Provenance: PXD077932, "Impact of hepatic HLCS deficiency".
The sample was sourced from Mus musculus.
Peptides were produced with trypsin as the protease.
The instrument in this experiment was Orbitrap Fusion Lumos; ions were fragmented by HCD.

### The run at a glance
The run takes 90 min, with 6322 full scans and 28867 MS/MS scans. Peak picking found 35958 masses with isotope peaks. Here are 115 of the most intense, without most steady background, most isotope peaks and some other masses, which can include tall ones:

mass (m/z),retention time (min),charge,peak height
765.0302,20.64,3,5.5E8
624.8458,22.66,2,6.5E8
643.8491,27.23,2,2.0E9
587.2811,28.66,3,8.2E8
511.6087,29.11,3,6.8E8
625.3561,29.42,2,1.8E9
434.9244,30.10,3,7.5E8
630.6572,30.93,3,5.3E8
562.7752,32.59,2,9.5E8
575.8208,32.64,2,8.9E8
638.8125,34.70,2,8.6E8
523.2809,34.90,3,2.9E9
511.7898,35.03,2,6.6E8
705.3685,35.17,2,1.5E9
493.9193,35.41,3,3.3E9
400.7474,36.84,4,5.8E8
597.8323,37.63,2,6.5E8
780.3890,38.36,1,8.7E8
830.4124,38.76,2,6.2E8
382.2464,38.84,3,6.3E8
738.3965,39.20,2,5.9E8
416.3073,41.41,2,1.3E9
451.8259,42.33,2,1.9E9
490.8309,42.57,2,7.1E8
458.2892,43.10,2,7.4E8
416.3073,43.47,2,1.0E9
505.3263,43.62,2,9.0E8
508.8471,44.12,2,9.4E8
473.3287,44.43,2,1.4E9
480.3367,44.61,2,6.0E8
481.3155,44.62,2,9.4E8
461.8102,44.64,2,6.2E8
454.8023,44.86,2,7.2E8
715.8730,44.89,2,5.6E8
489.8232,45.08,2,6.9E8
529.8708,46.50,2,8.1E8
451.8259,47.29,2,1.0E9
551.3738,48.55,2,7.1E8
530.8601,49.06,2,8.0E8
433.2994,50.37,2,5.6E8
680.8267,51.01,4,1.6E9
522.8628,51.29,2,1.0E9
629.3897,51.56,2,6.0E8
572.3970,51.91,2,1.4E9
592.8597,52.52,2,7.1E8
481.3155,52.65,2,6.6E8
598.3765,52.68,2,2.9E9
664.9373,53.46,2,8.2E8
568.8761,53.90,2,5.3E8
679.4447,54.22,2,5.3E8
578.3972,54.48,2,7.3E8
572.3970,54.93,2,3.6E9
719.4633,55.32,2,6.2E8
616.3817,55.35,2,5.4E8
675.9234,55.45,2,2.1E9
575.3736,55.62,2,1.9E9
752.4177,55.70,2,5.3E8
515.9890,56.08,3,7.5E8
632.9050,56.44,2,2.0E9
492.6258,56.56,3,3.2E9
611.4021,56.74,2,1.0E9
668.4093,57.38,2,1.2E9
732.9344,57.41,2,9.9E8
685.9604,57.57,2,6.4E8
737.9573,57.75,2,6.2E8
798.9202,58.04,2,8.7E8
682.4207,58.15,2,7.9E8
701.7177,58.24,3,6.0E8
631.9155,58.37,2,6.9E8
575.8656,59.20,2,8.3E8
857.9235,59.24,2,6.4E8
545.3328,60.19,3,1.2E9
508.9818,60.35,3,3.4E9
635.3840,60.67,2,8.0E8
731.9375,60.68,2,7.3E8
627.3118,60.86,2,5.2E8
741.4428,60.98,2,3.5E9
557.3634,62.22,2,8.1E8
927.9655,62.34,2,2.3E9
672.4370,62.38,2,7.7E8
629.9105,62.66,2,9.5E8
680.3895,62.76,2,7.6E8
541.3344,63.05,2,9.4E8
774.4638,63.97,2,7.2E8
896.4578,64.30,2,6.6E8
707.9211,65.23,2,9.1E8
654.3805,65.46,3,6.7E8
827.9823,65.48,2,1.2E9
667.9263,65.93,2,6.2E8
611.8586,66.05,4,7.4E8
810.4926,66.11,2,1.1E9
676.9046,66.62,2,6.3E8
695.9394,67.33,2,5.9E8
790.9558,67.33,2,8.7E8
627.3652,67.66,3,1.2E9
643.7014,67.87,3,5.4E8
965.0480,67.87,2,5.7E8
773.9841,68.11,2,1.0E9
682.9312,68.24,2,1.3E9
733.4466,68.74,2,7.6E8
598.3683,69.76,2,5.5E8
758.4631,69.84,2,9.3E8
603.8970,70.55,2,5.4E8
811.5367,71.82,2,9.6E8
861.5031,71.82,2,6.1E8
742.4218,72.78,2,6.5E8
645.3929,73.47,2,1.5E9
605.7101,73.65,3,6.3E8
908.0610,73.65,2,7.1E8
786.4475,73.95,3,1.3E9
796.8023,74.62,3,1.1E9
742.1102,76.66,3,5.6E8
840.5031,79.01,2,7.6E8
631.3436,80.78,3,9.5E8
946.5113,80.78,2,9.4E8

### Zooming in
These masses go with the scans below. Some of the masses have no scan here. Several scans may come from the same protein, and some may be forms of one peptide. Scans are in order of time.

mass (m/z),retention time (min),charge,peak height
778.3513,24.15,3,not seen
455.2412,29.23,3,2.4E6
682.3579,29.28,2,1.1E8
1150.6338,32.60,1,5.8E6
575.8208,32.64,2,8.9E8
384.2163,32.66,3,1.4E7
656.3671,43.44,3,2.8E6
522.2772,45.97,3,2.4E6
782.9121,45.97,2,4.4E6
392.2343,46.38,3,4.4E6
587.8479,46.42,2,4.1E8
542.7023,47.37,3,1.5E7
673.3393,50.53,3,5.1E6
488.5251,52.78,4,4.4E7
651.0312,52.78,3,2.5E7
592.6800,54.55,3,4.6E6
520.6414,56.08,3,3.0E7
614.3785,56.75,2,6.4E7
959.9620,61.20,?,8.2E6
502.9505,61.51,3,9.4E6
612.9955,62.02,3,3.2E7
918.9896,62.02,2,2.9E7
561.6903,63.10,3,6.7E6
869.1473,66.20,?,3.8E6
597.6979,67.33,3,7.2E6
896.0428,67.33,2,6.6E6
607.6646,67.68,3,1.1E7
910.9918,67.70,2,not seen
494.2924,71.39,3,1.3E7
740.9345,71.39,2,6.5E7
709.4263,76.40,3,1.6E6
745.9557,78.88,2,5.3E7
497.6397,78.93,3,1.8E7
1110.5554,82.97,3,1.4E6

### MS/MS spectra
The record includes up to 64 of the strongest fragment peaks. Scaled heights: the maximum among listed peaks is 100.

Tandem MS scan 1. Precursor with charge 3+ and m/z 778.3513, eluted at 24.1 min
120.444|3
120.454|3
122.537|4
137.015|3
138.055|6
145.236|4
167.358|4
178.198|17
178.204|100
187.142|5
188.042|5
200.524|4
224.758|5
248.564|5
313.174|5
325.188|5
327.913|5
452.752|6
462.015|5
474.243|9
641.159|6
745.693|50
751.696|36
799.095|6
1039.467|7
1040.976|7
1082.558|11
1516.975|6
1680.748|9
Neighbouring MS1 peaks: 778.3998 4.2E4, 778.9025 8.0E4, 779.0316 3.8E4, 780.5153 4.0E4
Marked peaks: none
Top hit: none found

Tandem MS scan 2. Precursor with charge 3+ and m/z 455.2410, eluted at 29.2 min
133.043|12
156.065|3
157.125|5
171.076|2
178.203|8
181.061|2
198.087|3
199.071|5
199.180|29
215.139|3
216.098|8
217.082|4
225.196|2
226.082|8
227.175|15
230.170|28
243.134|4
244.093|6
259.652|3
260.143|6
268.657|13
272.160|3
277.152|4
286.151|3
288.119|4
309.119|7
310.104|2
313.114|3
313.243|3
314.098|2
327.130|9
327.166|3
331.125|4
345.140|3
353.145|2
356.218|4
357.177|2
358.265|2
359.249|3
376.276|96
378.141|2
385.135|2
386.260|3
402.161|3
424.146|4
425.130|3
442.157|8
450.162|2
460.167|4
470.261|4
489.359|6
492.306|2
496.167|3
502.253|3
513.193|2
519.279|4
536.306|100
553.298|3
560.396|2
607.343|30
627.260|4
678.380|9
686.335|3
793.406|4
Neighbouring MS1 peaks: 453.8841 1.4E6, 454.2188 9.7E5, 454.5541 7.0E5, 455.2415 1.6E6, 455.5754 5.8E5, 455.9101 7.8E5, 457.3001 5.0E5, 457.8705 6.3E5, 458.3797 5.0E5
Marked peaks:
536.306 → y(2)
376.276 → y(1)
607.343 → y(3)
199.180 → a(2)
230.170 → tag ion
227.175 → b(2)
268.657 → y(2)^2
133.043 → immonium C(cam)
678.380 → y(4)
327.130 → ENT-H2O internal
226.082 → EN-H2O internal
216.098 → NT internal
244.093 → EN internal
260.143 → y(2)-NH3^2
199.071 → TD-H2O internal
217.082 → TD internal
356.218 → b(3)
470.261 → b(4)
243.134 → IE internal
460.167 → ENTD internal
793.406 → y(5)
288.119 → TDA internal
519.279 → y(2)-NH3
331.125 → NTD internal
686.335 → b(6)
198.087 → NT-H2O internal
553.298 → b(5)-H2O
215.139 → IE-CO internal
402.161 → NTDA internal
313.114 → NTD-H2O internal
359.249 → y(1)-NH3
345.140 → ENT internal
357.177 → IEN internal
358.265 → y(1)-H2O
Top hit: LIENTDAAC(cam)K(tmt)
Estimated confidence: high, 99%
Source protein: Glutathione S-transferase kappa 1 (Gstk1, Q9DCM2)

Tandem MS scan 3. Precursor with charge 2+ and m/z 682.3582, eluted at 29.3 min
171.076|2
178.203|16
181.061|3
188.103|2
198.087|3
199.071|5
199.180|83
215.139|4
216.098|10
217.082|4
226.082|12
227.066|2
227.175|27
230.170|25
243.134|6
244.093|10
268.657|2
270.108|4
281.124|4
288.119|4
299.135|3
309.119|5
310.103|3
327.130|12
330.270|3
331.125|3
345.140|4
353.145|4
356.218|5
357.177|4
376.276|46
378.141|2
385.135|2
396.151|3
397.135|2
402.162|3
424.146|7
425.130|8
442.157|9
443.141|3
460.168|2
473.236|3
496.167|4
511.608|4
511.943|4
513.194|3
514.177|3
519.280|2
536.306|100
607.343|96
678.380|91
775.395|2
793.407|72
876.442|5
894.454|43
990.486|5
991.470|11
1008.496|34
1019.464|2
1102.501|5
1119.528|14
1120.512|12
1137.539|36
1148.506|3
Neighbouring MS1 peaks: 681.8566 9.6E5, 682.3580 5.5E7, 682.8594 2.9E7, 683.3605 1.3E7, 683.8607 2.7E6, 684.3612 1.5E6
The same neutral mass as scan 2, at another charge and at about the same time. The peaks in common include scan 2's b(2), b(3), y(1), y(2), y(3), y(4) and y(5).
Marked peaks:
536.306 → y(2)
607.343 → y(3)
678.380 → y(4)
199.180 → a(2)
793.407 → y(5)
376.276 → y(1)
894.454 → y(6)
1137.539 → y(8)
1008.496 → y(7)
227.175 → b(2)
230.170 → tag ion
1119.528 → y(8)-H2O
1120.512 → y(8)-NH3
226.082 → EN-H2O internal
327.130 → ENT-H2O internal
991.470 → y(7)-NH3
244.093 → EN internal
216.098 → NT internal
243.134 → IE internal
356.218 → b(3)
876.442 → y(6)-H2O
990.486 → y(7)-H2O
199.071 → TD-H2O internal
215.139 → IE-CO internal
270.108 → TDA-H2O internal
288.119 → TDA internal
217.082 → TD internal
357.177 → IEN internal
345.140 → ENT internal
198.087 → NT-H2O internal
402.162 → NTDA internal
331.125 → NTD internal
775.395 → y(5)-H2O
188.103 → NT-CO internal
519.280 → y(2)-NH3
460.168 → ENTD internal
Top hit: LIENTDAAC(cam)K(tmt)
Estimated confidence: high, 99%
Source protein: Glutathione S-transferase kappa 1 (Gstk1, Q9DCM2)

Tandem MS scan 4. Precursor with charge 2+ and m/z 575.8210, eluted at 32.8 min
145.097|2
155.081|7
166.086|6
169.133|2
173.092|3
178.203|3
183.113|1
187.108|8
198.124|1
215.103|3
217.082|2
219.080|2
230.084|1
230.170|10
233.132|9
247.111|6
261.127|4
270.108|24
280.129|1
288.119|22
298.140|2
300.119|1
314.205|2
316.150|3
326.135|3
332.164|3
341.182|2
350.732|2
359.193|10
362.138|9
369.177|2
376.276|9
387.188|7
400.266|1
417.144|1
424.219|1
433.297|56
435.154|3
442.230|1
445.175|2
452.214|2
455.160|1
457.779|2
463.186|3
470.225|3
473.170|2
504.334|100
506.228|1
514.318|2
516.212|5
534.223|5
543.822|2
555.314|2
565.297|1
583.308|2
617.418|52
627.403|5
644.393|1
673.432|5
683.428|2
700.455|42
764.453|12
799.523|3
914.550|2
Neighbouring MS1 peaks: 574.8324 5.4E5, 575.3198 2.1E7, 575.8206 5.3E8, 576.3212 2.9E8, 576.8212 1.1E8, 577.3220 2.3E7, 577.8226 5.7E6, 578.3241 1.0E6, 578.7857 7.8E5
Marked peaks:
504.334 → y(3)
433.297 → y(2)
617.418 → y(4)
700.455 → y(5)-CH4SO
270.108 → b(3)-H2O
288.119 → b(3)
764.453 → y(5)
359.193 → a(4)
230.170 → tag ion
233.132 → M(ox)I-CO internal
362.138 → DVM(ox) internal
376.276 → y(1)
187.108 → DV-CO internal
387.188 → b(4)
155.081 → b(2)-H2O
247.111 → VM(ox) internal
534.223 → b(5)
516.212 → b(5)-H2O
261.127 → M(ox)I internal
799.523 → y(6)-CH4SO
332.164 → M(ox)IA internal
463.186 → TDVM(ox) internal
173.092 → b(2)
470.225 → b(5)-CH4SO
316.150 → TDV internal
215.103 → DV internal
914.550 → y(7)-CH4SO
298.140 → TDV-H2O internal
145.097 → a(2)
543.822 → precursor-CH4SO^2
217.082 → TD internal
583.308 → b(6)-CH4SO
369.177 → b(4)-H2O
506.228 → a(5)
Top hit: ATDVM(ox)IAGK(tmt)
Estimated confidence: high, 99%
Source protein: Adenosylhomocysteinase (Ahcy, P50247)

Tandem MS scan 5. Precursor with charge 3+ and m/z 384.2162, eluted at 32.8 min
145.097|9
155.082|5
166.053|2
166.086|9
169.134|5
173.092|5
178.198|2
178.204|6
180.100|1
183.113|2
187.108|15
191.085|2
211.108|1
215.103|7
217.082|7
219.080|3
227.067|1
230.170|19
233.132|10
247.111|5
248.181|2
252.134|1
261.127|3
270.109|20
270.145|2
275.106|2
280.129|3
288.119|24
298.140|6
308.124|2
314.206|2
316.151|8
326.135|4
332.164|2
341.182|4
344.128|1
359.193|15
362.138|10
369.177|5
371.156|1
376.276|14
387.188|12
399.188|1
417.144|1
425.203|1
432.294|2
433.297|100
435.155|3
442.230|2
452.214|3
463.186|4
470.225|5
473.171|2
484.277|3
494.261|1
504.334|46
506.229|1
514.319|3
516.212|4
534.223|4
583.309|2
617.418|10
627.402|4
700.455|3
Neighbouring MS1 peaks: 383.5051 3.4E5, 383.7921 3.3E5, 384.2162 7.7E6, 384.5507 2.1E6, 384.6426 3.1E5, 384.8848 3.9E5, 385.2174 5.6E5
Same neutral mass as scan 4, in a different charge state and at about the same time. Recurring here: that scan's b(2), b(3), b(4), b(5), y(1), y(2), y(3) and y(4).
Marked peaks:
433.297 → y(2)
504.334 → y(3)
288.119 → b(3)
270.109 → b(3)-H2O
230.170 → tag ion
359.193 → a(4)
187.108 → DV-CO internal
376.276 → y(1)
387.188 → b(4)
233.132 → M(ox)I-CO internal
617.418 → y(4)
362.138 → DVM(ox) internal
145.097 → a(2)
316.151 → TDV internal
215.103 → DV internal
217.082 → TD internal
298.140 → TDV-H2O internal
369.177 → b(4)-H2O
155.082 → b(2)-H2O
173.092 → b(2)
247.111 → VM(ox) internal
470.225 → b(5)-CH4SO
463.186 → TDVM(ox) internal
516.212 → b(5)-H2O
534.223 → b(5)
700.455 → y(5)-CH4SO
261.127 → M(ox)I internal
332.164 → M(ox)IA internal
583.309 → b(6)-CH4SO
506.229 → a(5)
Top hit: ATDVM(ox)IAGK(tmt)
Estimated confidence: high, 99%
Source protein: Adenosylhomocysteinase (Ahcy, P50247)

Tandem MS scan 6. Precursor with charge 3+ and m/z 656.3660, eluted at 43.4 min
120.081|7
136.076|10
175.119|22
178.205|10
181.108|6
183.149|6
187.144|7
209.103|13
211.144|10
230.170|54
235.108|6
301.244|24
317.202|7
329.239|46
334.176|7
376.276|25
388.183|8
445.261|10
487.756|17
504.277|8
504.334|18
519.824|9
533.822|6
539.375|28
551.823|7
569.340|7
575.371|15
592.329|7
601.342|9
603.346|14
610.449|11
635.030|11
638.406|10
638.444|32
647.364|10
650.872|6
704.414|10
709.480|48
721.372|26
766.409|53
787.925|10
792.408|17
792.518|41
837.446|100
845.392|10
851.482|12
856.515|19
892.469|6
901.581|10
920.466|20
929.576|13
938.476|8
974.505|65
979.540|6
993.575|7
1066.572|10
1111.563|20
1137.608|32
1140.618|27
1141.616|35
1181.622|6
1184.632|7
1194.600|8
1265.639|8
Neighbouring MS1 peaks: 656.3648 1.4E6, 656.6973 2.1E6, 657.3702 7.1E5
Marked peaks:
837.446 → y(7)
974.505 → y(8)
230.170 → tag ion
766.409 → y(6)
709.480 → b(5)
329.239 → b(1)
792.518 → b(6)-CH4SO
638.444 → b(4)
539.375 → b(3)
301.244 → a(1)
175.119 → y(1)
1111.563 → y(9)
856.515 → b(6)
487.756 → y(8)^2
603.346 → y(5)
929.576 → b(7)-CH4SO
209.103 → HA internal
635.030 → precursor-CH4SO^3
610.449 → a(4)
136.076 → immonium Y
211.144 → PL internal
601.342 → b(9)^2
1194.600 → y(10)-CH4SO
388.183 → y(3)-NH3
504.277 → y(4)
1265.639 → y(11)-CH4SO
592.329 → b(9)-H2O^2
334.176 → AYV internal
993.575 → b(7)
235.108 → AY internal
183.149 → PL-CO internal
181.108 → HA-CO internal
Top hit: (tmt)-VPLVAM(ox)HHAYVVTER
Estimated confidence: high, 99%
Source protein: Sarcosine dehydrogenase, mitochondrial (Sardh, Q99LB7)

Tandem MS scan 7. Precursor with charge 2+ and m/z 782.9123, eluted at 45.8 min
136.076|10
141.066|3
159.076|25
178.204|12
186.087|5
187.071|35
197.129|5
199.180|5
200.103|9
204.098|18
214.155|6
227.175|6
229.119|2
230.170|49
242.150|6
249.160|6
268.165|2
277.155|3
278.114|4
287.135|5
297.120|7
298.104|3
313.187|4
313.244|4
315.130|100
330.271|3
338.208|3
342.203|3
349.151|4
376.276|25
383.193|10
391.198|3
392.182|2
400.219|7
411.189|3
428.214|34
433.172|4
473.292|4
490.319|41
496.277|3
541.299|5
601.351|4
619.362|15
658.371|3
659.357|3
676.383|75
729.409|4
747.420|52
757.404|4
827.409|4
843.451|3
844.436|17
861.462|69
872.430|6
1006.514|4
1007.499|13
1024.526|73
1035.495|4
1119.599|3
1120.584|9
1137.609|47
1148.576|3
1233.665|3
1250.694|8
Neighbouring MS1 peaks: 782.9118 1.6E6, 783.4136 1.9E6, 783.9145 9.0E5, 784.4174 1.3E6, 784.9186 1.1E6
Marked peaks:
315.130 → b(3)
676.383 → y(4)
1024.526 → y(7)
861.462 → y(6)
747.420 → y(5)
230.170 → tag ion
1137.609 → y(8)
490.319 → y(2)
187.071 → b(2)
428.214 → b(4)
376.276 → y(1)
159.076 → a(2)
844.436 → y(6)-NH3
619.362 → y(3)
1007.499 → y(7)-NH3
136.076 → immonium Y
1120.584 → y(8)-NH3
200.103 → AQ internal
1250.694 → y(9)
297.120 → b(3)-H2O
400.219 → a(4)
214.155 → QI-CO internal
227.175 → IL internal
249.160 → LY-CO internal
242.150 → QI internal
199.180 → IL-CO internal
186.087 → NA internal
287.135 → a(3)
541.299 → b(5)
313.187 → AQI internal
278.114 → YN internal
1006.514 → y(7)-H2O
473.292 → y(2)-NH3
349.151 → YNA internal
729.409 → y(5)-H2O
601.351 → y(3)-H2O
391.198 → LYN internal
277.155 → LY internal
1233.665 → y(9)-NH3
411.189 → b(4)-NH3
658.371 → y(4)-H2O
659.357 → y(4)-NH3
298.104 → b(3)-NH3
843.451 → y(6)-H2O
1119.599 → y(8)-H2O
Top hit: DAQILYNAGENK(tmt)
Estimated confidence: high, 99%
Source protein: Annexin A3 (Anxa3, O35639)

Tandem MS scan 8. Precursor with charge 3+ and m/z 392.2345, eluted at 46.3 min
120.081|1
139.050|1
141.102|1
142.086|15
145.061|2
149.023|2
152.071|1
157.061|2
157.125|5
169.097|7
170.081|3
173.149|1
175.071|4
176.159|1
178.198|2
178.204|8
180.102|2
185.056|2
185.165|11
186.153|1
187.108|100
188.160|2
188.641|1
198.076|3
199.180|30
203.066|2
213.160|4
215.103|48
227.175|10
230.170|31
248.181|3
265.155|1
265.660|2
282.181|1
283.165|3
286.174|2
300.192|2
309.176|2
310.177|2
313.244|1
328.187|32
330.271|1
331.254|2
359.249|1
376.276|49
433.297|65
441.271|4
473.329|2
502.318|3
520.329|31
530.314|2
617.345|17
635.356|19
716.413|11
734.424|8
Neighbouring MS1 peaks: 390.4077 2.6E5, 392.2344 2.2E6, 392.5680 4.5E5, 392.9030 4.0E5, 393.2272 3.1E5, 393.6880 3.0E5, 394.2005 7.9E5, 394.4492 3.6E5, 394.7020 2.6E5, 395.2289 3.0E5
Marked peaks:
187.108 → a(2)
433.297 → y(2)
376.276 → y(1)
215.103 → b(2)
328.187 → b(3)
230.170 → tag ion
520.329 → y(3)
199.180 → II-CO internal
635.356 → y(4)
617.345 → y(4)-H2O
185.165 → VI-CO internal
716.413 → y(5)-H2O
227.175 → II internal
734.424 → y(5)
213.160 → VI internal
175.071 → DS-CO internal
441.271 → b(4)
502.318 → y(3)-H2O
185.056 → DS-H2O internal
145.061 → SG internal
203.066 → DS internal
310.177 → b(3)-H2O
309.176 → y(4)-H2O^2
300.192 → a(3)
188.641 → y(1)^2
359.249 → y(1)-NH3
Top hit: DVIIVDSGK(tmt)
Estimated confidence: high, 99%
Source protein: Peptidyl-prolyl cis-trans isomerase B (Ppib, P24369)

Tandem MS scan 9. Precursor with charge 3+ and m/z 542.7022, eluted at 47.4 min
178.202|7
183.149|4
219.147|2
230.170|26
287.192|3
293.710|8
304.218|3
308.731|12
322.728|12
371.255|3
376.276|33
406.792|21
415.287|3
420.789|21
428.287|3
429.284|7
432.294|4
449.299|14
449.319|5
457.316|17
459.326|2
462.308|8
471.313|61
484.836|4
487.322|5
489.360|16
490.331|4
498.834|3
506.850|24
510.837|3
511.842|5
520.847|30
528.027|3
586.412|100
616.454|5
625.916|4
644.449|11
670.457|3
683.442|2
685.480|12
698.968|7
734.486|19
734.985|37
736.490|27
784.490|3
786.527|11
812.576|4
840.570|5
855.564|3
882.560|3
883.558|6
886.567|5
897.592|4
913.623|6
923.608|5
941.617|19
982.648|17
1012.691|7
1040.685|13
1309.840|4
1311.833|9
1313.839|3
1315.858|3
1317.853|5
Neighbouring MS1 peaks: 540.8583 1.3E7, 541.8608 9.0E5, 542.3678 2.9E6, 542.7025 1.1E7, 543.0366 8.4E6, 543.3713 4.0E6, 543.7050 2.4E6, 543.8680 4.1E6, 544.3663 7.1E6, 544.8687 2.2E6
Marked peaks:
586.412 → y(3)
471.313 → b(5)^2
376.276 → y(1)
520.847 → b(6)^2
230.170 → tag ion
420.789 → b(4)^2
941.617 → b(5)
982.648 → y(7)
489.360 → y(2)
1040.685 → b(6)
685.480 → y(4)
322.728 → b(2)^2
644.449 → b(2)
786.527 → y(5)
462.308 → b(5)-H2O^2
293.710 → y(3)^2
1012.691 → a(6)
913.623 → a(5)
511.842 → b(6)-H2O^2
840.570 → b(4)
616.454 → a(2)
923.608 → b(5)-H2O
625.916 → b(8)^2
812.576 → a(4)
670.457 → y(8)^2
371.255 → b(3)^2
287.192 → b(1)
Top hit: (tmt)-GK(tmt)PVTVPLK(tmt)
Estimated confidence: high, 99%
Source protein: Hydroxyacid-oxoacid transhydrogenase, mitochondrial (Adhfe1, Q8R0N6)

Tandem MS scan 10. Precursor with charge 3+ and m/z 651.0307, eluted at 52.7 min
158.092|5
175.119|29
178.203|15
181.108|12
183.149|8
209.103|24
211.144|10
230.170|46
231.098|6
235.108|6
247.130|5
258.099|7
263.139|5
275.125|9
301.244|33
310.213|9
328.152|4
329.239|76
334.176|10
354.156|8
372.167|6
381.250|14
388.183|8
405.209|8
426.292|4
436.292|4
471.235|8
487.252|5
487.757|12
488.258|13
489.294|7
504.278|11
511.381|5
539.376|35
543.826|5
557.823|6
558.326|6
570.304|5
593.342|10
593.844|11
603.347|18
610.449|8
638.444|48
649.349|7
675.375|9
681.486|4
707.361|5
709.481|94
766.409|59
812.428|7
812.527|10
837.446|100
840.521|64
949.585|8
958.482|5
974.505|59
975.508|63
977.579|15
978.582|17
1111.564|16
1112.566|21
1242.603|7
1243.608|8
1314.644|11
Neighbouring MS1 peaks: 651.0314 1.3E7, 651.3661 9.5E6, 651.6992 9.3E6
Relative to scan 6, this peptide measures about 16.01 Da lighter. Recurring here: that scan's y(1), y(4), y(5), y(6), y(7), y(8), y(8)^2 and y(9). Shifted by that mass, divided by the ion's charge: scan 6's b(6) to 840.521, b(7) to 977.579, b(9)^2 to 593.342.
Marked peaks:
837.446 → y(7)
709.481 → b(5)
329.239 → b(1)
840.521 → b(6)
975.508 → y(8)+i
766.409 → y(6)
974.505 → y(8)
638.444 → b(4)
230.170 → tag ion
539.376 → b(3)
301.244 → a(1)
175.119 → y(1)
209.103 → HA internal
1112.566 → y(9)+i
603.347 → y(5)
978.582 → b(7)+i
1111.564 → y(9)
977.579 → b(7)
381.250 → PLVA internal
488.258 → y(8)^2+i
487.757 → y(8)^2
181.108 → HA-CO internal
504.278 → y(4)
593.844 → b(9)^2+i
334.176 → AYV internal
211.144 → PL internal
812.527 → a(6)
593.342 → b(9)^2
275.125 → HH internal
310.213 → PLV internal
183.149 → PL-CO internal
471.235 → HAYV internal
388.183 → y(3)-NH3
1243.608 → y(10)+i
405.209 → y(3)
610.449 → a(4)
949.585 → a(7)
649.349 → PLVAMH internal
489.294 → b(7)^2
1242.603 → y(10)
558.326 → b(8)^2+i
372.167 → HAY internal
235.108 → AY internal
231.098 → TE internal
557.823 → b(8)^2
511.381 → a(3)
263.139 → YV internal
158.092 → y(1)-NH3
247.130 → HH-CO internal
487.252 → y(4)-NH3
426.292 → b(2)
681.486 → a(5)
Top hit: (tmt)-VPLVAMHHAYVVTER
Estimated confidence: high, 99%
Source protein: Sarcosine dehydrogenase, mitochondrial (Sardh, Q99LB7)

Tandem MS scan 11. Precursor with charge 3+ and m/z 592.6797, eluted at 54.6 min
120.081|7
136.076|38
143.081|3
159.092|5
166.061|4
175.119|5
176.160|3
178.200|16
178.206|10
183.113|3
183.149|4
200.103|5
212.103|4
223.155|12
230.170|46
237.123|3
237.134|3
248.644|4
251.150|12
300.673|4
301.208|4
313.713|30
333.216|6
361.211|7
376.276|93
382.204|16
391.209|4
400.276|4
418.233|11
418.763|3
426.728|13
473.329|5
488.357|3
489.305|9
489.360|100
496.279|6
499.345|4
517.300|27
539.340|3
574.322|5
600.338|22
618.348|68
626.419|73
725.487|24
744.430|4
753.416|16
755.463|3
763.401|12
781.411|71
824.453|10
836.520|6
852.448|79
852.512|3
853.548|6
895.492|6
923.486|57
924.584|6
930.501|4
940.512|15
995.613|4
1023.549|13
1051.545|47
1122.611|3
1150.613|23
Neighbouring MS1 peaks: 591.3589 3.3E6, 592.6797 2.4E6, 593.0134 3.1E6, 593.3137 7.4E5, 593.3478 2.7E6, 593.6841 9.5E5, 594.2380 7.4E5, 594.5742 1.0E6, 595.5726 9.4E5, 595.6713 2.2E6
Marked peaks:
489.360 → y(2)
376.276 → y(1)
852.448 → b(6)
626.419 → y(3)
781.411 → b(5)
618.348 → b(4)
923.486 → b(7)
1051.545 → b(8)
230.170 → tag ion
136.076 → immonium Y
313.713 → y(3)^2
517.300 → b(3)
725.487 → y(4)
1150.613 → b(9)
600.338 → b(4)-H2O
753.416 → a(5)
1023.549 → a(8)
763.401 → b(5)-H2O
223.155 → HL-CO internal
251.150 → HL internal
418.233 → b(2)
824.453 → a(6)
489.305 → a(3)
361.211 → b(1)
924.584 → y(6)
895.492 → a(7)
836.520 → y(5)-NH3
853.548 → y(5)
333.216 → a(1)
200.103 → AQ internal
995.613 → y(7)
1122.611 → a(9)
143.081 → AA internal
237.134 → VH internal
418.763 → y(5)-NH3^2
Top hit: (tmt)-MGVTYAAQVHLK(tmt)
Estimated confidence: high, 99%
Source protein: Sarcosine dehydrogenase, mitochondrial (Sardh, Q99LB7)

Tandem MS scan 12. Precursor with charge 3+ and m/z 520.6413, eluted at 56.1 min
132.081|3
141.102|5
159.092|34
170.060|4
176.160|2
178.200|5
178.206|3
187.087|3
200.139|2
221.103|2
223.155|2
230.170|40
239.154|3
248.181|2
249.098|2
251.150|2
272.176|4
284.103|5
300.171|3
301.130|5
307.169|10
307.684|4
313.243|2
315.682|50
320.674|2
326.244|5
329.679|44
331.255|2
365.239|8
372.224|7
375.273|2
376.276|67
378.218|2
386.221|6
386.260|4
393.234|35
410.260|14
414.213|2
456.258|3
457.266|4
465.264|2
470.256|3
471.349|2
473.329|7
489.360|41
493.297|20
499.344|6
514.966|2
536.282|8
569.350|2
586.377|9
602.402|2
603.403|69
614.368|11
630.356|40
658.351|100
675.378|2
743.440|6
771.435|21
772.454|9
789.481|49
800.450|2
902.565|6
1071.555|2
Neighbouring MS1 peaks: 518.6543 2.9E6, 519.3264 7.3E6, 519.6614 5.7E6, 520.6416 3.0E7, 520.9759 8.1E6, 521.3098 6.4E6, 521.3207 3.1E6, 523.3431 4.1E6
Marked peaks:
658.351 → b(3)
603.403 → y(3)
376.276 → y(1)
789.481 → y(4)
329.679 → b(3)^2
489.360 → y(2)
630.356 → a(3)
230.170 → tag ion
393.234 → b(1)
159.092 → immonium W
771.435 → b(4)
493.297 → a(2)
586.377 → y(3)-NH3
772.454 → y(4)-NH3
365.239 → a(1)
536.282 → b(6)^2
386.221 → b(4)^2
743.440 → a(4)
902.565 → y(5)
301.130 → WN internal
272.176 → LW-CO internal
300.171 → LW internal
470.256 → b(5)-H2O^2
251.150 → HL internal
1071.555 → b(6)
514.966 → precursor-NH3^3
223.155 → HL-CO internal
320.674 → b(3)-H2O^2
471.349 → y(2)-H2O
414.213 → LWN internal
Top hit: (tmt)-YQHLWNIK(tmt)
Estimated confidence: high, 99%
Source protein: Glutathione S-transferase kappa 1 (Gstk1, Q9DCM2)

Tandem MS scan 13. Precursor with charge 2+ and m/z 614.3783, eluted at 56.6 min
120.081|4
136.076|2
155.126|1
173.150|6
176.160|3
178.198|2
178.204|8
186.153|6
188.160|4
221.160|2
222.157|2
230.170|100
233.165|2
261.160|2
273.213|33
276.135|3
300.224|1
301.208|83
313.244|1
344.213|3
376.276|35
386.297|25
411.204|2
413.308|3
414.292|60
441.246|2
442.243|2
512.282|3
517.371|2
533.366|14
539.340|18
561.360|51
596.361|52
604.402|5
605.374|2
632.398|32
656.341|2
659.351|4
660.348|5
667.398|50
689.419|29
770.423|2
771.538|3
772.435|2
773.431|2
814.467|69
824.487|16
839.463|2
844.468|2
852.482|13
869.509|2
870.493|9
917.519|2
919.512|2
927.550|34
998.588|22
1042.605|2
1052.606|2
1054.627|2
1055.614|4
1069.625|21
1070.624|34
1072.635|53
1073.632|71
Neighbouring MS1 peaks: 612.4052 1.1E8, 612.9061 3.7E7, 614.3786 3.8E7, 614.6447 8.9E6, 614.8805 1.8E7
Marked peaks:
230.170 → tag ion
301.208 → b(1)
814.467 → y(5)
414.292 → b(2)
596.361 → y(3)
561.360 → b(3)
667.398 → y(4)
376.276 → y(1)
927.550 → y(6)
273.213 → a(1)
632.398 → b(4)
689.419 → b(5)
386.297 → a(2)
539.340 → y(2)
824.487 → a(6)
533.366 → a(3)
852.482 → b(6)
604.402 → a(4)
120.081 → immonium F
276.135 → FAG internal
233.165 → IF-CO internal
261.160 → IF internal
136.076 → immonium Y
605.374 → precursor-H2O^2
Top hit: (tmt)-AIFAGYK(tmt)
Estimated confidence: high, 99%
Source protein: Large ribosomal subunit protein eL33 (Rpl35a, O55142)

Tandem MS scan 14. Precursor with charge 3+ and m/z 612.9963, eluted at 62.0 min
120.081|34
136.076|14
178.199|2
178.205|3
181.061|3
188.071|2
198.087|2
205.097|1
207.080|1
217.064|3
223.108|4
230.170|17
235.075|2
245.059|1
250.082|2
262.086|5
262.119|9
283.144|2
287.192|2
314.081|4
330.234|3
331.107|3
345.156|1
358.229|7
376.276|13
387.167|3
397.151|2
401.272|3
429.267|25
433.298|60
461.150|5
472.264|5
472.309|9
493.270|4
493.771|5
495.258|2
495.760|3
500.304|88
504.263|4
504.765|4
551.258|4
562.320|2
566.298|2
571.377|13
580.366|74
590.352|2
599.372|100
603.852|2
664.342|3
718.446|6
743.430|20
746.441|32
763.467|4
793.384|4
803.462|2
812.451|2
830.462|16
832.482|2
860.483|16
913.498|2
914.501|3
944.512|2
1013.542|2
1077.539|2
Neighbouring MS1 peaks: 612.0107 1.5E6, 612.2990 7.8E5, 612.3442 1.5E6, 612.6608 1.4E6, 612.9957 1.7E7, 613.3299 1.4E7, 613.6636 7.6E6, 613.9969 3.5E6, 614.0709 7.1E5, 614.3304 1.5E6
Marked peaks:
599.372 → b(5)
500.304 → b(4)
580.366 → y(3)
433.298 → y(2)
120.081 → immonium F
746.441 → b(6)
429.267 → b(3)
743.430 → y(4)
230.170 → tag ion
830.462 → y(5)
860.483 → b(7)
136.076 → immonium Y
376.276 → y(1)
571.377 → a(5)
262.119 → FN internal
472.309 → a(4)
358.229 → b(2)
718.446 → a(6)
262.086 → NM(ox) internal
401.272 → a(3)
217.064 → M(ox)S-H2O internal
330.234 → a(2)
235.075 → M(ox)S internal
913.498 → y(6)-CH4SO
287.192 → b(1)
812.451 → y(5)-H2O
207.080 → M(ox)S-CO internal
205.097 → FG internal
Top hit: (tmt)-GAAAVFNM(ox)SYFGK(tmt)
Estimated confidence: high, 99%
Source protein: Sarcosine dehydrogenase, mitochondrial (Sardh, Q99LB7)

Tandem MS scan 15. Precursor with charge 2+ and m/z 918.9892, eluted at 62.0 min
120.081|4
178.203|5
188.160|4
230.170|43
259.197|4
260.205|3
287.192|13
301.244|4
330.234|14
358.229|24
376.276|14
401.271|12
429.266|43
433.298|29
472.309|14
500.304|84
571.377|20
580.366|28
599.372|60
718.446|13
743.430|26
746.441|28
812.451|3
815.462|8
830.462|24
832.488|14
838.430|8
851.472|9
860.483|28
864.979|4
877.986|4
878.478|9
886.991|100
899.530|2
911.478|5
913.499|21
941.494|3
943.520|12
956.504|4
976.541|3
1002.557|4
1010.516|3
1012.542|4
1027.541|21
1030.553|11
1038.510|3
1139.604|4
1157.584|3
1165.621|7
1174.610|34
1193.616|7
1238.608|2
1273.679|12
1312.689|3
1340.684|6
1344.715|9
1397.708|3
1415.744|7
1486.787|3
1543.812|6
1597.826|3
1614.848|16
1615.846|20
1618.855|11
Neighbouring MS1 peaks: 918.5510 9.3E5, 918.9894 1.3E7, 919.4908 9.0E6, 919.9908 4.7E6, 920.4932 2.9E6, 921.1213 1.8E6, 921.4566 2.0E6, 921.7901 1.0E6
Same neutral mass as scan 14, in a different charge state and at about the same time. Recurring here: that scan's b(5), b(6), b(7), y(1), y(2), y(3), y(4) and y(5).
Marked peaks:
886.991 → precursor-CH4SO^2
500.304 → b(4)
599.372 → b(5)
429.266 → b(3)
230.170 → tag ion
1174.610 → y(8)-CH4SO
433.298 → y(2)
746.441 → b(6)
860.483 → b(7)
580.366 → y(3)
743.430 → y(4)
830.462 → y(5)
358.229 → b(2)
913.499 → y(6)-CH4SO
1027.541 → y(7)-CH4SO
571.377 → a(5)
330.234 → a(2)
376.276 → y(1)
472.309 → a(4)
832.488 → a(7)
718.446 → a(6)
287.192 → b(1)
1273.679 → y(9)-CH4SO
401.271 → a(3)
943.520 → b(8)-CH4SO
1030.553 → b(9)-CH4SO
1344.715 → y(10)-CH4SO
1193.616 → b(10)-CH4SO
1340.684 → b(11)-CH4SO
259.197 → a(1)
120.081 → immonium F
1397.708 → b(12)-CH4SO
1486.787 → y(12)-CH4SO
812.451 → y(5)-H2O
1238.608 → y(8)
Top hit: (tmt)-GAAAVFNM(ox)SYFGK(tmt)
Estimated confidence: high, 99%
Source protein: Sarcosine dehydrogenase, mitochondrial (Sardh, Q99LB7)

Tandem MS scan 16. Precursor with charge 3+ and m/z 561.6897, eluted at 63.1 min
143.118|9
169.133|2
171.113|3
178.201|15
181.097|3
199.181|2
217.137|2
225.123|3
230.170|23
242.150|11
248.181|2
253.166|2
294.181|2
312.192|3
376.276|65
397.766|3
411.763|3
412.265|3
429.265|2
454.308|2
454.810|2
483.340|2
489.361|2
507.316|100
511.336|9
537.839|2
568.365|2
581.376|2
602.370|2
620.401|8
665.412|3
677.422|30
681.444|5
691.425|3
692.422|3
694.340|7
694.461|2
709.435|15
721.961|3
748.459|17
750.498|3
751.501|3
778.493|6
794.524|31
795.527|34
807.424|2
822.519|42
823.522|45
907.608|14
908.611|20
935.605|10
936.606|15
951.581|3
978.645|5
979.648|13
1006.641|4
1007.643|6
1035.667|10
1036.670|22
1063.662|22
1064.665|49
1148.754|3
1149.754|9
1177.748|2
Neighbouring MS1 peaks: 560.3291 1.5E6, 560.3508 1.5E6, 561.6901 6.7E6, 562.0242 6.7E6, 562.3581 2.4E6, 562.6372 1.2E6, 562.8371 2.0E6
Marked peaks:
507.316 → y(2)
376.276 → y(1)
822.519 → b(7)
794.524 → a(7)
677.422 → y(4)
230.170 → tag ion
1063.662 → b(10)
748.459 → y(5)
709.435 → b(6)
907.608 → a(8)
242.150 → b(2)
1035.667 → a(10)
935.605 → b(8)
143.118 → GI-CO internal
511.336 → b(4)
620.401 → y(3)
978.645 → a(9)
681.444 → a(6)
1006.641 → b(9)
312.192 → PTL internal
171.113 → GI internal
691.425 → b(6)-H2O
411.763 → b(7)^2
225.123 → b(2)-NH3
294.181 → PTL-H2O internal
483.340 → a(4)
Top hit: LQLRPTLIAGIMK(tmt)
Estimated confidence: high, 99%
Source protein: Glutathione S-transferase kappa 1 (Gstk1, Q9DCM2)

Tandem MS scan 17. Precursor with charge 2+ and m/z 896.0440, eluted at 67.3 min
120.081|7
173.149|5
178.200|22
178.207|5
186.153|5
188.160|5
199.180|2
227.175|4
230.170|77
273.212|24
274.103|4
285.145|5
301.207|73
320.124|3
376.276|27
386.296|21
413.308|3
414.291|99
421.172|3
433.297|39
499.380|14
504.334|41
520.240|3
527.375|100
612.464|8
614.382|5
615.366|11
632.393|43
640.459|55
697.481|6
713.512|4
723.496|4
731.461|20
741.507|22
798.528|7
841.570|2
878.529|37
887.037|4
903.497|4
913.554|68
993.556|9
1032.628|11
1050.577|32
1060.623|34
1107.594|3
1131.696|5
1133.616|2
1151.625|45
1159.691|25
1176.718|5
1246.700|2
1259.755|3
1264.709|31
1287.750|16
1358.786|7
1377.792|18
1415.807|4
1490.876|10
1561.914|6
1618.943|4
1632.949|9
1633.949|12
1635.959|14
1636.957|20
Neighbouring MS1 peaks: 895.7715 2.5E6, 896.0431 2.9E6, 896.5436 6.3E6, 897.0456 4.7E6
Marked peaks:
527.375 → b(3)
414.291 → b(2)
230.170 → tag ion
301.207 → b(1)
913.554 → b(7)
640.459 → b(4)
1151.625 → y(9)
632.393 → y(4)
504.334 → y(3)
433.297 → y(2)
878.529 → y(6)
1060.623 → b(8)
1050.577 → y(8)
1264.709 → y(10)
376.276 → y(1)
1159.691 → b(9)
273.212 → a(1)
741.507 → b(5)
386.296 → a(2)
731.461 → y(5)
1377.792 → y(11)
1287.750 → b(10)
499.380 → a(3)
1032.628 → a(8)
615.366 → y(4)-NH3
1490.876 → y(12)
993.556 → y(7)
612.464 → a(4)
120.081 → immonium F
798.528 → b(6)
1358.786 → b(11)
614.382 → y(4)-H2O
1131.696 → a(9)
723.496 → b(5)-H2O
713.512 → a(5)
274.103 → TGD internal
227.175 → LL internal
1415.807 → b(12)
887.037 → precursor-H2O^2
421.172 → TGDF internal
1259.755 → a(10)
320.124 → GDF internal
1133.616 → y(9)-H2O
1246.700 → y(10)-H2O
199.180 → LL-CO internal
Top hit: (tmt)-ALLLTGDFVQAGK(tmt)
Estimated confidence: high, 99%
Source protein: Large ribosomal subunit protein mL46 (Mrpl46, Q9EQI8)

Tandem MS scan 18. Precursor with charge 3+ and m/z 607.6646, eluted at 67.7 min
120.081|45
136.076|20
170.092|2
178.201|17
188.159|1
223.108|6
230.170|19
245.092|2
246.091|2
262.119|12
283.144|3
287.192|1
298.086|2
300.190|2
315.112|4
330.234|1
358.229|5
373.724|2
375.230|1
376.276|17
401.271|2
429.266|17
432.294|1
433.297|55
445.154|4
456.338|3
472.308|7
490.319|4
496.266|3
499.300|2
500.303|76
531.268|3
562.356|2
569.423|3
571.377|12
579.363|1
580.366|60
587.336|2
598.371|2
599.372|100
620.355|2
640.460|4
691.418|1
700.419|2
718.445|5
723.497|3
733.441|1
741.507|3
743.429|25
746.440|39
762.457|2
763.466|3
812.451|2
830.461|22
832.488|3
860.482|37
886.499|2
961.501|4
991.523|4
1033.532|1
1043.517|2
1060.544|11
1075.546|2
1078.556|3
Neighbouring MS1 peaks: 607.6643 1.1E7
Relative to scan 15, the neutral mass is about 15.99 Da lighter. The peaks in common include that scan's b(5), b(6), b(7), y(1), y(2), y(3), y(4) and y(5).
Marked peaks:
599.372 → b(5)
500.303 → b(4)
580.366 → y(3)
433.297 → y(2)
120.081 → immonium F
746.440 → b(6)
860.482 → b(7)
743.429 → y(4)
830.461 → y(5)
136.076 → immonium Y
230.170 → tag ion
376.276 → y(1)
429.266 → b(3)
262.119 → FN internal
571.377 → a(5)
1060.544 → b(9)-H2O
472.308 → a(4)
358.229 → b(2)
718.445 → a(6)
961.501 → y(6)
991.523 → b(8)
832.488 → a(7)
1078.556 → b(9)
246.091 → NM internal
401.271 → a(3)
562.356 → y(3)-H2O
1075.546 → y(7)
812.451 → y(5)-H2O
287.192 → b(1)
330.234 → a(2)
Top hit: (tmt)-GAAAVFNMSYFGK(tmt)
Estimated confidence: high, 99%
Source protein: Sarcosine dehydrogenase, mitochondrial (Sardh, Q99LB7)

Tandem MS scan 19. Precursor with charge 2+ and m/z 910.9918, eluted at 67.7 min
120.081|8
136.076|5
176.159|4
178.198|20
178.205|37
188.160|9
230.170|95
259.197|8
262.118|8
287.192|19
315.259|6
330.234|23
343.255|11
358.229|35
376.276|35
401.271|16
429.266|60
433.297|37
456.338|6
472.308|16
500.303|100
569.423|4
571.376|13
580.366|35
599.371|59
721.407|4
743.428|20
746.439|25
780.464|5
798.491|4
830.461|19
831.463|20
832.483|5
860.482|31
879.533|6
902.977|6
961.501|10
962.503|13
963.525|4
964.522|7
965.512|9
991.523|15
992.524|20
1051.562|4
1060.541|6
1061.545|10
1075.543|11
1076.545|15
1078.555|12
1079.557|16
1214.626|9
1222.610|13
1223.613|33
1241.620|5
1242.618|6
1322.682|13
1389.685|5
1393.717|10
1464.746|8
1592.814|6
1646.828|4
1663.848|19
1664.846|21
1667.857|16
The same neutral mass as scan 18, at another charge and at about the same time. Recurring here: that scan's b(9), y(1), y(2), y(3), y(4), y(5), y(6) and y(7).
Marked peaks:
500.303 → b(4)
230.170 → tag ion
429.266 → b(3)
599.371 → b(5)
433.297 → y(2)
376.276 → y(1)
358.229 → b(2)
580.366 → y(3)
1223.613 → b(10)-H2O
860.482 → b(7)
746.439 → b(6)
330.234 → a(2)
831.463 → y(5)+i
743.428 → y(4)
287.192 → b(1)
830.461 → y(5)
401.271 → a(3)
472.308 → a(4)
1076.545 → y(7)+i
991.523 → b(8)
571.376 → a(5)
1222.610 → y(8)
1078.555 → b(9)
1075.543 → y(7)
961.501 → y(6)
262.118 → FN internal
120.081 → immonium F
259.197 → a(1)
1060.541 → b(9)-H2O
1242.618 → b(10)+i
136.076 → immonium Y
832.483 → a(7)
1241.620 → b(10)
963.525 → a(8)
Top hit: (tmt)-GAAAVFNMSYFGK(tmt)
Estimated confidence: high, 99%
Source protein: Sarcosine dehydrogenase, mitochondrial (Sardh, Q99LB7)

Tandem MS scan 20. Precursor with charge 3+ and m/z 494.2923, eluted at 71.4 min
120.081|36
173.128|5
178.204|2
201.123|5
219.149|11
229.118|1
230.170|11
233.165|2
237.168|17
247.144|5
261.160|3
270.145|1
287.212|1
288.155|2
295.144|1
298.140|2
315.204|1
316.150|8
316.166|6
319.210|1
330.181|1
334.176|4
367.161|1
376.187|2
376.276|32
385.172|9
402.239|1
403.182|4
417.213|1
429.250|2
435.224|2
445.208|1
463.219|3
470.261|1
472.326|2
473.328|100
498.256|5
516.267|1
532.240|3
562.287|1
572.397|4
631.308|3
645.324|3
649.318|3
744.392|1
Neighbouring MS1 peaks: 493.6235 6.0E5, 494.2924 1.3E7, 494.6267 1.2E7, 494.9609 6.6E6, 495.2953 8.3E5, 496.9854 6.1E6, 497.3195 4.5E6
Marked peaks:
473.328 → y(2)
120.081 → immonium F
376.276 → y(1)
237.168 → y(2)^2
219.149 → a(2)
230.170 → tag ion
316.150 → ISD internal
316.166 → b(3)-H2O
173.128 → SI-CO internal
201.123 → SI internal
247.144 → b(2)
403.182 → SISD internal
334.176 → b(3)
572.397 → y(3)
463.219 → SDLF internal
649.318 → b(6)
261.160 → LF internal
631.308 → b(6)-H2O
429.250 → b(4)-H2O
376.187 → DLF internal
233.165 → LF-CO internal
298.140 → ISD-H2O internal
288.155 → SIS internal
270.145 → SIS-H2O internal
229.118 → DL internal
744.392 → b(7)-H2O
Top hit: FVSISDLFVPK(tmt)
Estimated confidence: high, 99%
Source protein: Rab GDP dissociation inhibitor beta (Gdi2, Q61598)

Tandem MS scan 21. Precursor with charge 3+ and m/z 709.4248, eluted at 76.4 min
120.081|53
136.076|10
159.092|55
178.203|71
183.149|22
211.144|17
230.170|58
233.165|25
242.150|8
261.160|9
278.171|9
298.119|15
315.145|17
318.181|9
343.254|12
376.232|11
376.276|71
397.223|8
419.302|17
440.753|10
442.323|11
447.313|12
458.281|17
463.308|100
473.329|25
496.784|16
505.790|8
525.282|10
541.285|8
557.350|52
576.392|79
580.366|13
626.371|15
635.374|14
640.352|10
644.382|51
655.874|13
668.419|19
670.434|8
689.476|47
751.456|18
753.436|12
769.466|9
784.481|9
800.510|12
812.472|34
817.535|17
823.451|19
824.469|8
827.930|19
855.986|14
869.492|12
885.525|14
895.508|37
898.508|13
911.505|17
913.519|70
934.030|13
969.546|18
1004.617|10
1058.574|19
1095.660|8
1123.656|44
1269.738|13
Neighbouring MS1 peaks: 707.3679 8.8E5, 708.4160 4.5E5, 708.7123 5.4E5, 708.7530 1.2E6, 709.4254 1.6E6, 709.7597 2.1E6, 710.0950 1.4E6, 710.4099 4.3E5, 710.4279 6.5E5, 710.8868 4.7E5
Marked peaks:
463.308 → y(2)
576.392 → y(3)
376.276 → y(1)
913.519 → b(7)
230.170 → tag ion
159.092 → immonium W
557.350 → b(3)
644.382 → b(4)
689.476 → y(4)
1123.656 → b(9)
895.508 → b(7)-H2O
812.472 → b(6)
183.149 → PI-CO internal
751.456 → PIWQLI internal
315.145 → WQ internal
817.535 → y(5)
211.144 → PI internal
626.371 → b(4)-H2O
885.525 → a(7)
800.510 → y(5)-NH3
343.254 → b(1)
442.323 → b(2)
525.282 → PIWQ internal
784.481 → a(6)
397.223 → PIW internal
1095.660 → a(9)
242.150 → QL internal
Top hit: (tmt)-LVDSPATPIWQLISK(tmt)
Estimated confidence: high, 99%
Source protein: Ubiquitin-like protein 4A (Ubl4a, P21126)
Likely also present: (tmt)-DLPITEAVFSALVTGHAR, charge 3, m/z 709.40; its peaks: b(2) 458.281, y(5) 541.285, y(6) 640.352, b(4) 668.419, y(7) 753.436, b(5) 769.466, y(8) 824.469, b(6) 898.508, y(9) 911.505, b(7) 969.546, y(10) 1058.574

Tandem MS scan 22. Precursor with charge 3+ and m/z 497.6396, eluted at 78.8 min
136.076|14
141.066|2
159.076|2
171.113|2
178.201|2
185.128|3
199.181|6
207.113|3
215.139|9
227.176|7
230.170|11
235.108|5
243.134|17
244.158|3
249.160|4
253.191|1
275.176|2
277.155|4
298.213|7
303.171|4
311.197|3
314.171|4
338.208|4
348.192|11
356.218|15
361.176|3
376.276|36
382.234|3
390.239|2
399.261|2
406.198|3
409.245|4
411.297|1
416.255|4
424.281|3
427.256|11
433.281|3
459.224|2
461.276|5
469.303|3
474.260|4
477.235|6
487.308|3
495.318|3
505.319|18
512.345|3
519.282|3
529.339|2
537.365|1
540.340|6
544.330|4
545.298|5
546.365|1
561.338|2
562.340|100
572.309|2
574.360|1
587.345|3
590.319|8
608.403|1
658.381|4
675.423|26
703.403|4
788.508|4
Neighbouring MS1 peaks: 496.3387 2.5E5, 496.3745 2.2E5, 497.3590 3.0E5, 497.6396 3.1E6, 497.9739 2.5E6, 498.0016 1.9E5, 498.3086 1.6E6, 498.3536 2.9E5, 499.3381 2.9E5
Marked peaks:
562.340 → y(3)
376.276 → y(1)
675.423 → y(4)
505.319 → y(2)
243.134 → b(2)
356.218 → b(3)
136.076 → immonium Y
427.256 → ELLA internal
348.192 → LAY internal
230.170 → tag ion
215.139 → a(2)
227.176 → LL internal
298.213 → LLA internal
540.340 → b(5)
199.181 → LL-CO internal
461.276 → LLAY internal
235.108 → AY internal
277.155 → YL internal
703.403 → b(6)
338.208 → b(3)-H2O
249.160 → YL-CO internal
788.508 → y(5)
544.330 → y(3)-H2O
487.308 → y(2)-H2O
207.113 → AY-CO internal
244.158 → y(2)-H2O^2
469.303 → b(4)
512.345 → a(5)
185.128 → LA internal
390.239 → YLL internal
171.113 → LG internal
Top hit: LELLAYLLGEK(tmt)
Estimated confidence: high, 99%
Source protein: Glutathione S-transferase kappa 1 (Gstk1, Q9DCM2)

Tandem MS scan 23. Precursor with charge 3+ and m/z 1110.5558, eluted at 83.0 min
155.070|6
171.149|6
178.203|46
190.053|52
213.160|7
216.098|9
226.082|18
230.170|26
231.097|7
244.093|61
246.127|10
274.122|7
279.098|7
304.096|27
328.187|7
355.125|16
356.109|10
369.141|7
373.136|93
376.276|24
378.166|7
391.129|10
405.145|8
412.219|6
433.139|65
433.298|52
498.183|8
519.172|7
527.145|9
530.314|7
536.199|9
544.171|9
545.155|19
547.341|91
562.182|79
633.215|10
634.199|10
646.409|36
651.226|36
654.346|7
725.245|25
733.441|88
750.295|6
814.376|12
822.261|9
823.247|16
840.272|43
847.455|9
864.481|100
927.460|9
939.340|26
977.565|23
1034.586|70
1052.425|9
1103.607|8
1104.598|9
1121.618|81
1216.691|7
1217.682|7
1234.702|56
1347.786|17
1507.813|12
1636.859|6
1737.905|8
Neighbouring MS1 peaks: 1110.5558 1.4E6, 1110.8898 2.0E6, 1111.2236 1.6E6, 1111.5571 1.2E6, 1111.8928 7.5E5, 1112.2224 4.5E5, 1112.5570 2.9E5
Marked peaks:
864.481 → y(6)
373.136 → NEE internal
547.341 → y(3)
733.441 → y(5)
1121.618 → y(9)
562.182 → b(4)
1034.586 → y(8)
433.139 → b(3)
244.093 → NE internal
1234.702 → y(10)
433.298 → y(2)
190.053 → b(1)
840.272 → b(6)
646.409 → y(4)
304.096 → b(2)
230.170 → tag ion
939.340 → b(7)
725.245 → b(5)
376.276 → y(1)
977.565 → y(7)
545.155 → b(4)-NH3
226.082 → NE-H2O internal
1347.786 → y(11)
823.247 → b(6)-NH3
355.125 → NEE-H2O internal
1507.813 → y(12)
391.129 → TEC(cam) internal
246.127 → C(cam)I-CO internal
216.098 → GTG internal
536.199 → NEEY internal
822.261 → b(6)-H2O
1052.425 → b(8)
847.455 → y(6)-NH3
1104.598 → y(9)-NH3
544.171 → b(4)-H2O
1103.607 → y(9)-H2O
405.145 → a(3)
1737.905 → y(14)
498.183 → b(4)-CH4SO
231.097 → TE internal
274.122 → C(cam)I internal
213.160 → VI internal
378.166 → YDV internal
328.187 → DVI internal
530.314 → y(3)-NH3
1217.682 → y(10)-NH3
1216.691 → y(10)-H2O
369.141 → b(3)-CH4SO
279.098 → YD internal
1636.859 → y(13)
Top hit: (ac)-M(ox)NEEYDVIVLGTGLTEC(cam)ILSGIMSVNGK(tmt)
Estimated confidence: high, 99%
Source protein: Rab GDP dissociation inhibitor beta (Gdi2, Q61598)

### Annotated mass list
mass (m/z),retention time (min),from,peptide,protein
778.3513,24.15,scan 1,not assigned,-
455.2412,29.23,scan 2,LIENTDAAC(cam)K(tmt),Gstk1
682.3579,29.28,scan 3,LIENTDAAC(cam)K(tmt),Gstk1
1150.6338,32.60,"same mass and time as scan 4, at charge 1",ATDVM(ox)IAGK(tmt),Ahcy
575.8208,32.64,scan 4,ATDVM(ox)IAGK(tmt),Ahcy
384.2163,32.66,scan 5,ATDVM(ox)IAGK(tmt),Ahcy
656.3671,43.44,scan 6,(tmt)-VPLVAM(ox)HHAYVVTER,Sardh
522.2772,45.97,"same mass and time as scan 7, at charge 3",DAQILYNAGENK(tmt),Anxa3
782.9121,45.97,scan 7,DAQILYNAGENK(tmt),Anxa3
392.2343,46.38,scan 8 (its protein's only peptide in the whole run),DVIIVDSGK(tmt),Ppib (rests on one peptide)
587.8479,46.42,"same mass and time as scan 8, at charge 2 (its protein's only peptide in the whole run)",DVIIVDSGK(tmt),Ppib (rests on one peptide)
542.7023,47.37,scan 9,(tmt)-GK(tmt)PVTVPLK(tmt),Adhfe1
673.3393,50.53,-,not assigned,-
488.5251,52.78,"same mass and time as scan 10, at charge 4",(tmt)-VPLVAMHHAYVVTER,Sardh
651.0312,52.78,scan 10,(tmt)-VPLVAMHHAYVVTER,Sardh
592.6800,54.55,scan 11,(tmt)-MGVTYAAQVHLK(tmt),Sardh
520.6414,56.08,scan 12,(tmt)-YQHLWNIK(tmt),Gstk1
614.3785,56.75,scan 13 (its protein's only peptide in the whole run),(tmt)-AIFAGYK(tmt),Rpl35a (rests on one peptide)
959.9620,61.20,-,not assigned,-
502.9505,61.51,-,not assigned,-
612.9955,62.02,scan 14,(tmt)-GAAAVFNM(ox)SYFGK(tmt),Sardh
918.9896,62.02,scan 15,(tmt)-GAAAVFNM(ox)SYFGK(tmt),Sardh
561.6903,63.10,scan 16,LQLRPTLIAGIMK(tmt),Gstk1
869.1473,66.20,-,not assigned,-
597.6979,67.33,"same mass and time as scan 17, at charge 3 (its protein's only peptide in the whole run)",(tmt)-ALLLTGDFVQAGK(tmt),Mrpl46 (rests on one peptide)
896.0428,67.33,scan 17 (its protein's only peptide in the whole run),(tmt)-ALLLTGDFVQAGK(tmt),Mrpl46 (rests on one peptide)
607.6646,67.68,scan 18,(tmt)-GAAAVFNMSYFGK(tmt),Sardh
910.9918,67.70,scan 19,(tmt)-GAAAVFNMSYFGK(tmt),Sardh
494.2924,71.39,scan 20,FVSISDLFVPK(tmt),Gdi2
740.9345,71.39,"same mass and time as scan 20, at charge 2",FVSISDLFVPK(tmt),Gdi2
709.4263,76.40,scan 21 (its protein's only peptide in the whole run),(tmt)-LVDSPATPIWQLISK(tmt),Ubl4a (rests on one peptide)
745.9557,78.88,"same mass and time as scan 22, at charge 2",LELLAYLLGEK(tmt),Gstk1
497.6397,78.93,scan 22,LELLAYLLGEK(tmt),Gstk1
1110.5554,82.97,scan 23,(ac)-M(ox)NEEYDVIVLGTGLTEC(cam)ILSGIMSVNGK(tmt),Gdi2

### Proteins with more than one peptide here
- Scans 2, 3, 12, 16 and 22: 4 peptides of Glutathione S-transferase kappa 1 (Gstk1, Q9DCM2). These scans cover residues 29-49, 168-177 and 203-213 of its 226 residues.
- Scans 6, 10, 11, 14, 15, 18 and 19: 3 peptides of Sarcosine dehydrogenase, mitochondrial (Sardh, Q99LB7). These scans cover residues 287-301, 567-579 and 894-905 of its 919 residues.
- Scans 20 and 23: 2 peptides of Rab GDP dissociation inhibitor beta (Gdi2, Q61598). These scans cover residues 1-28 and 380-390 of its 445 residues.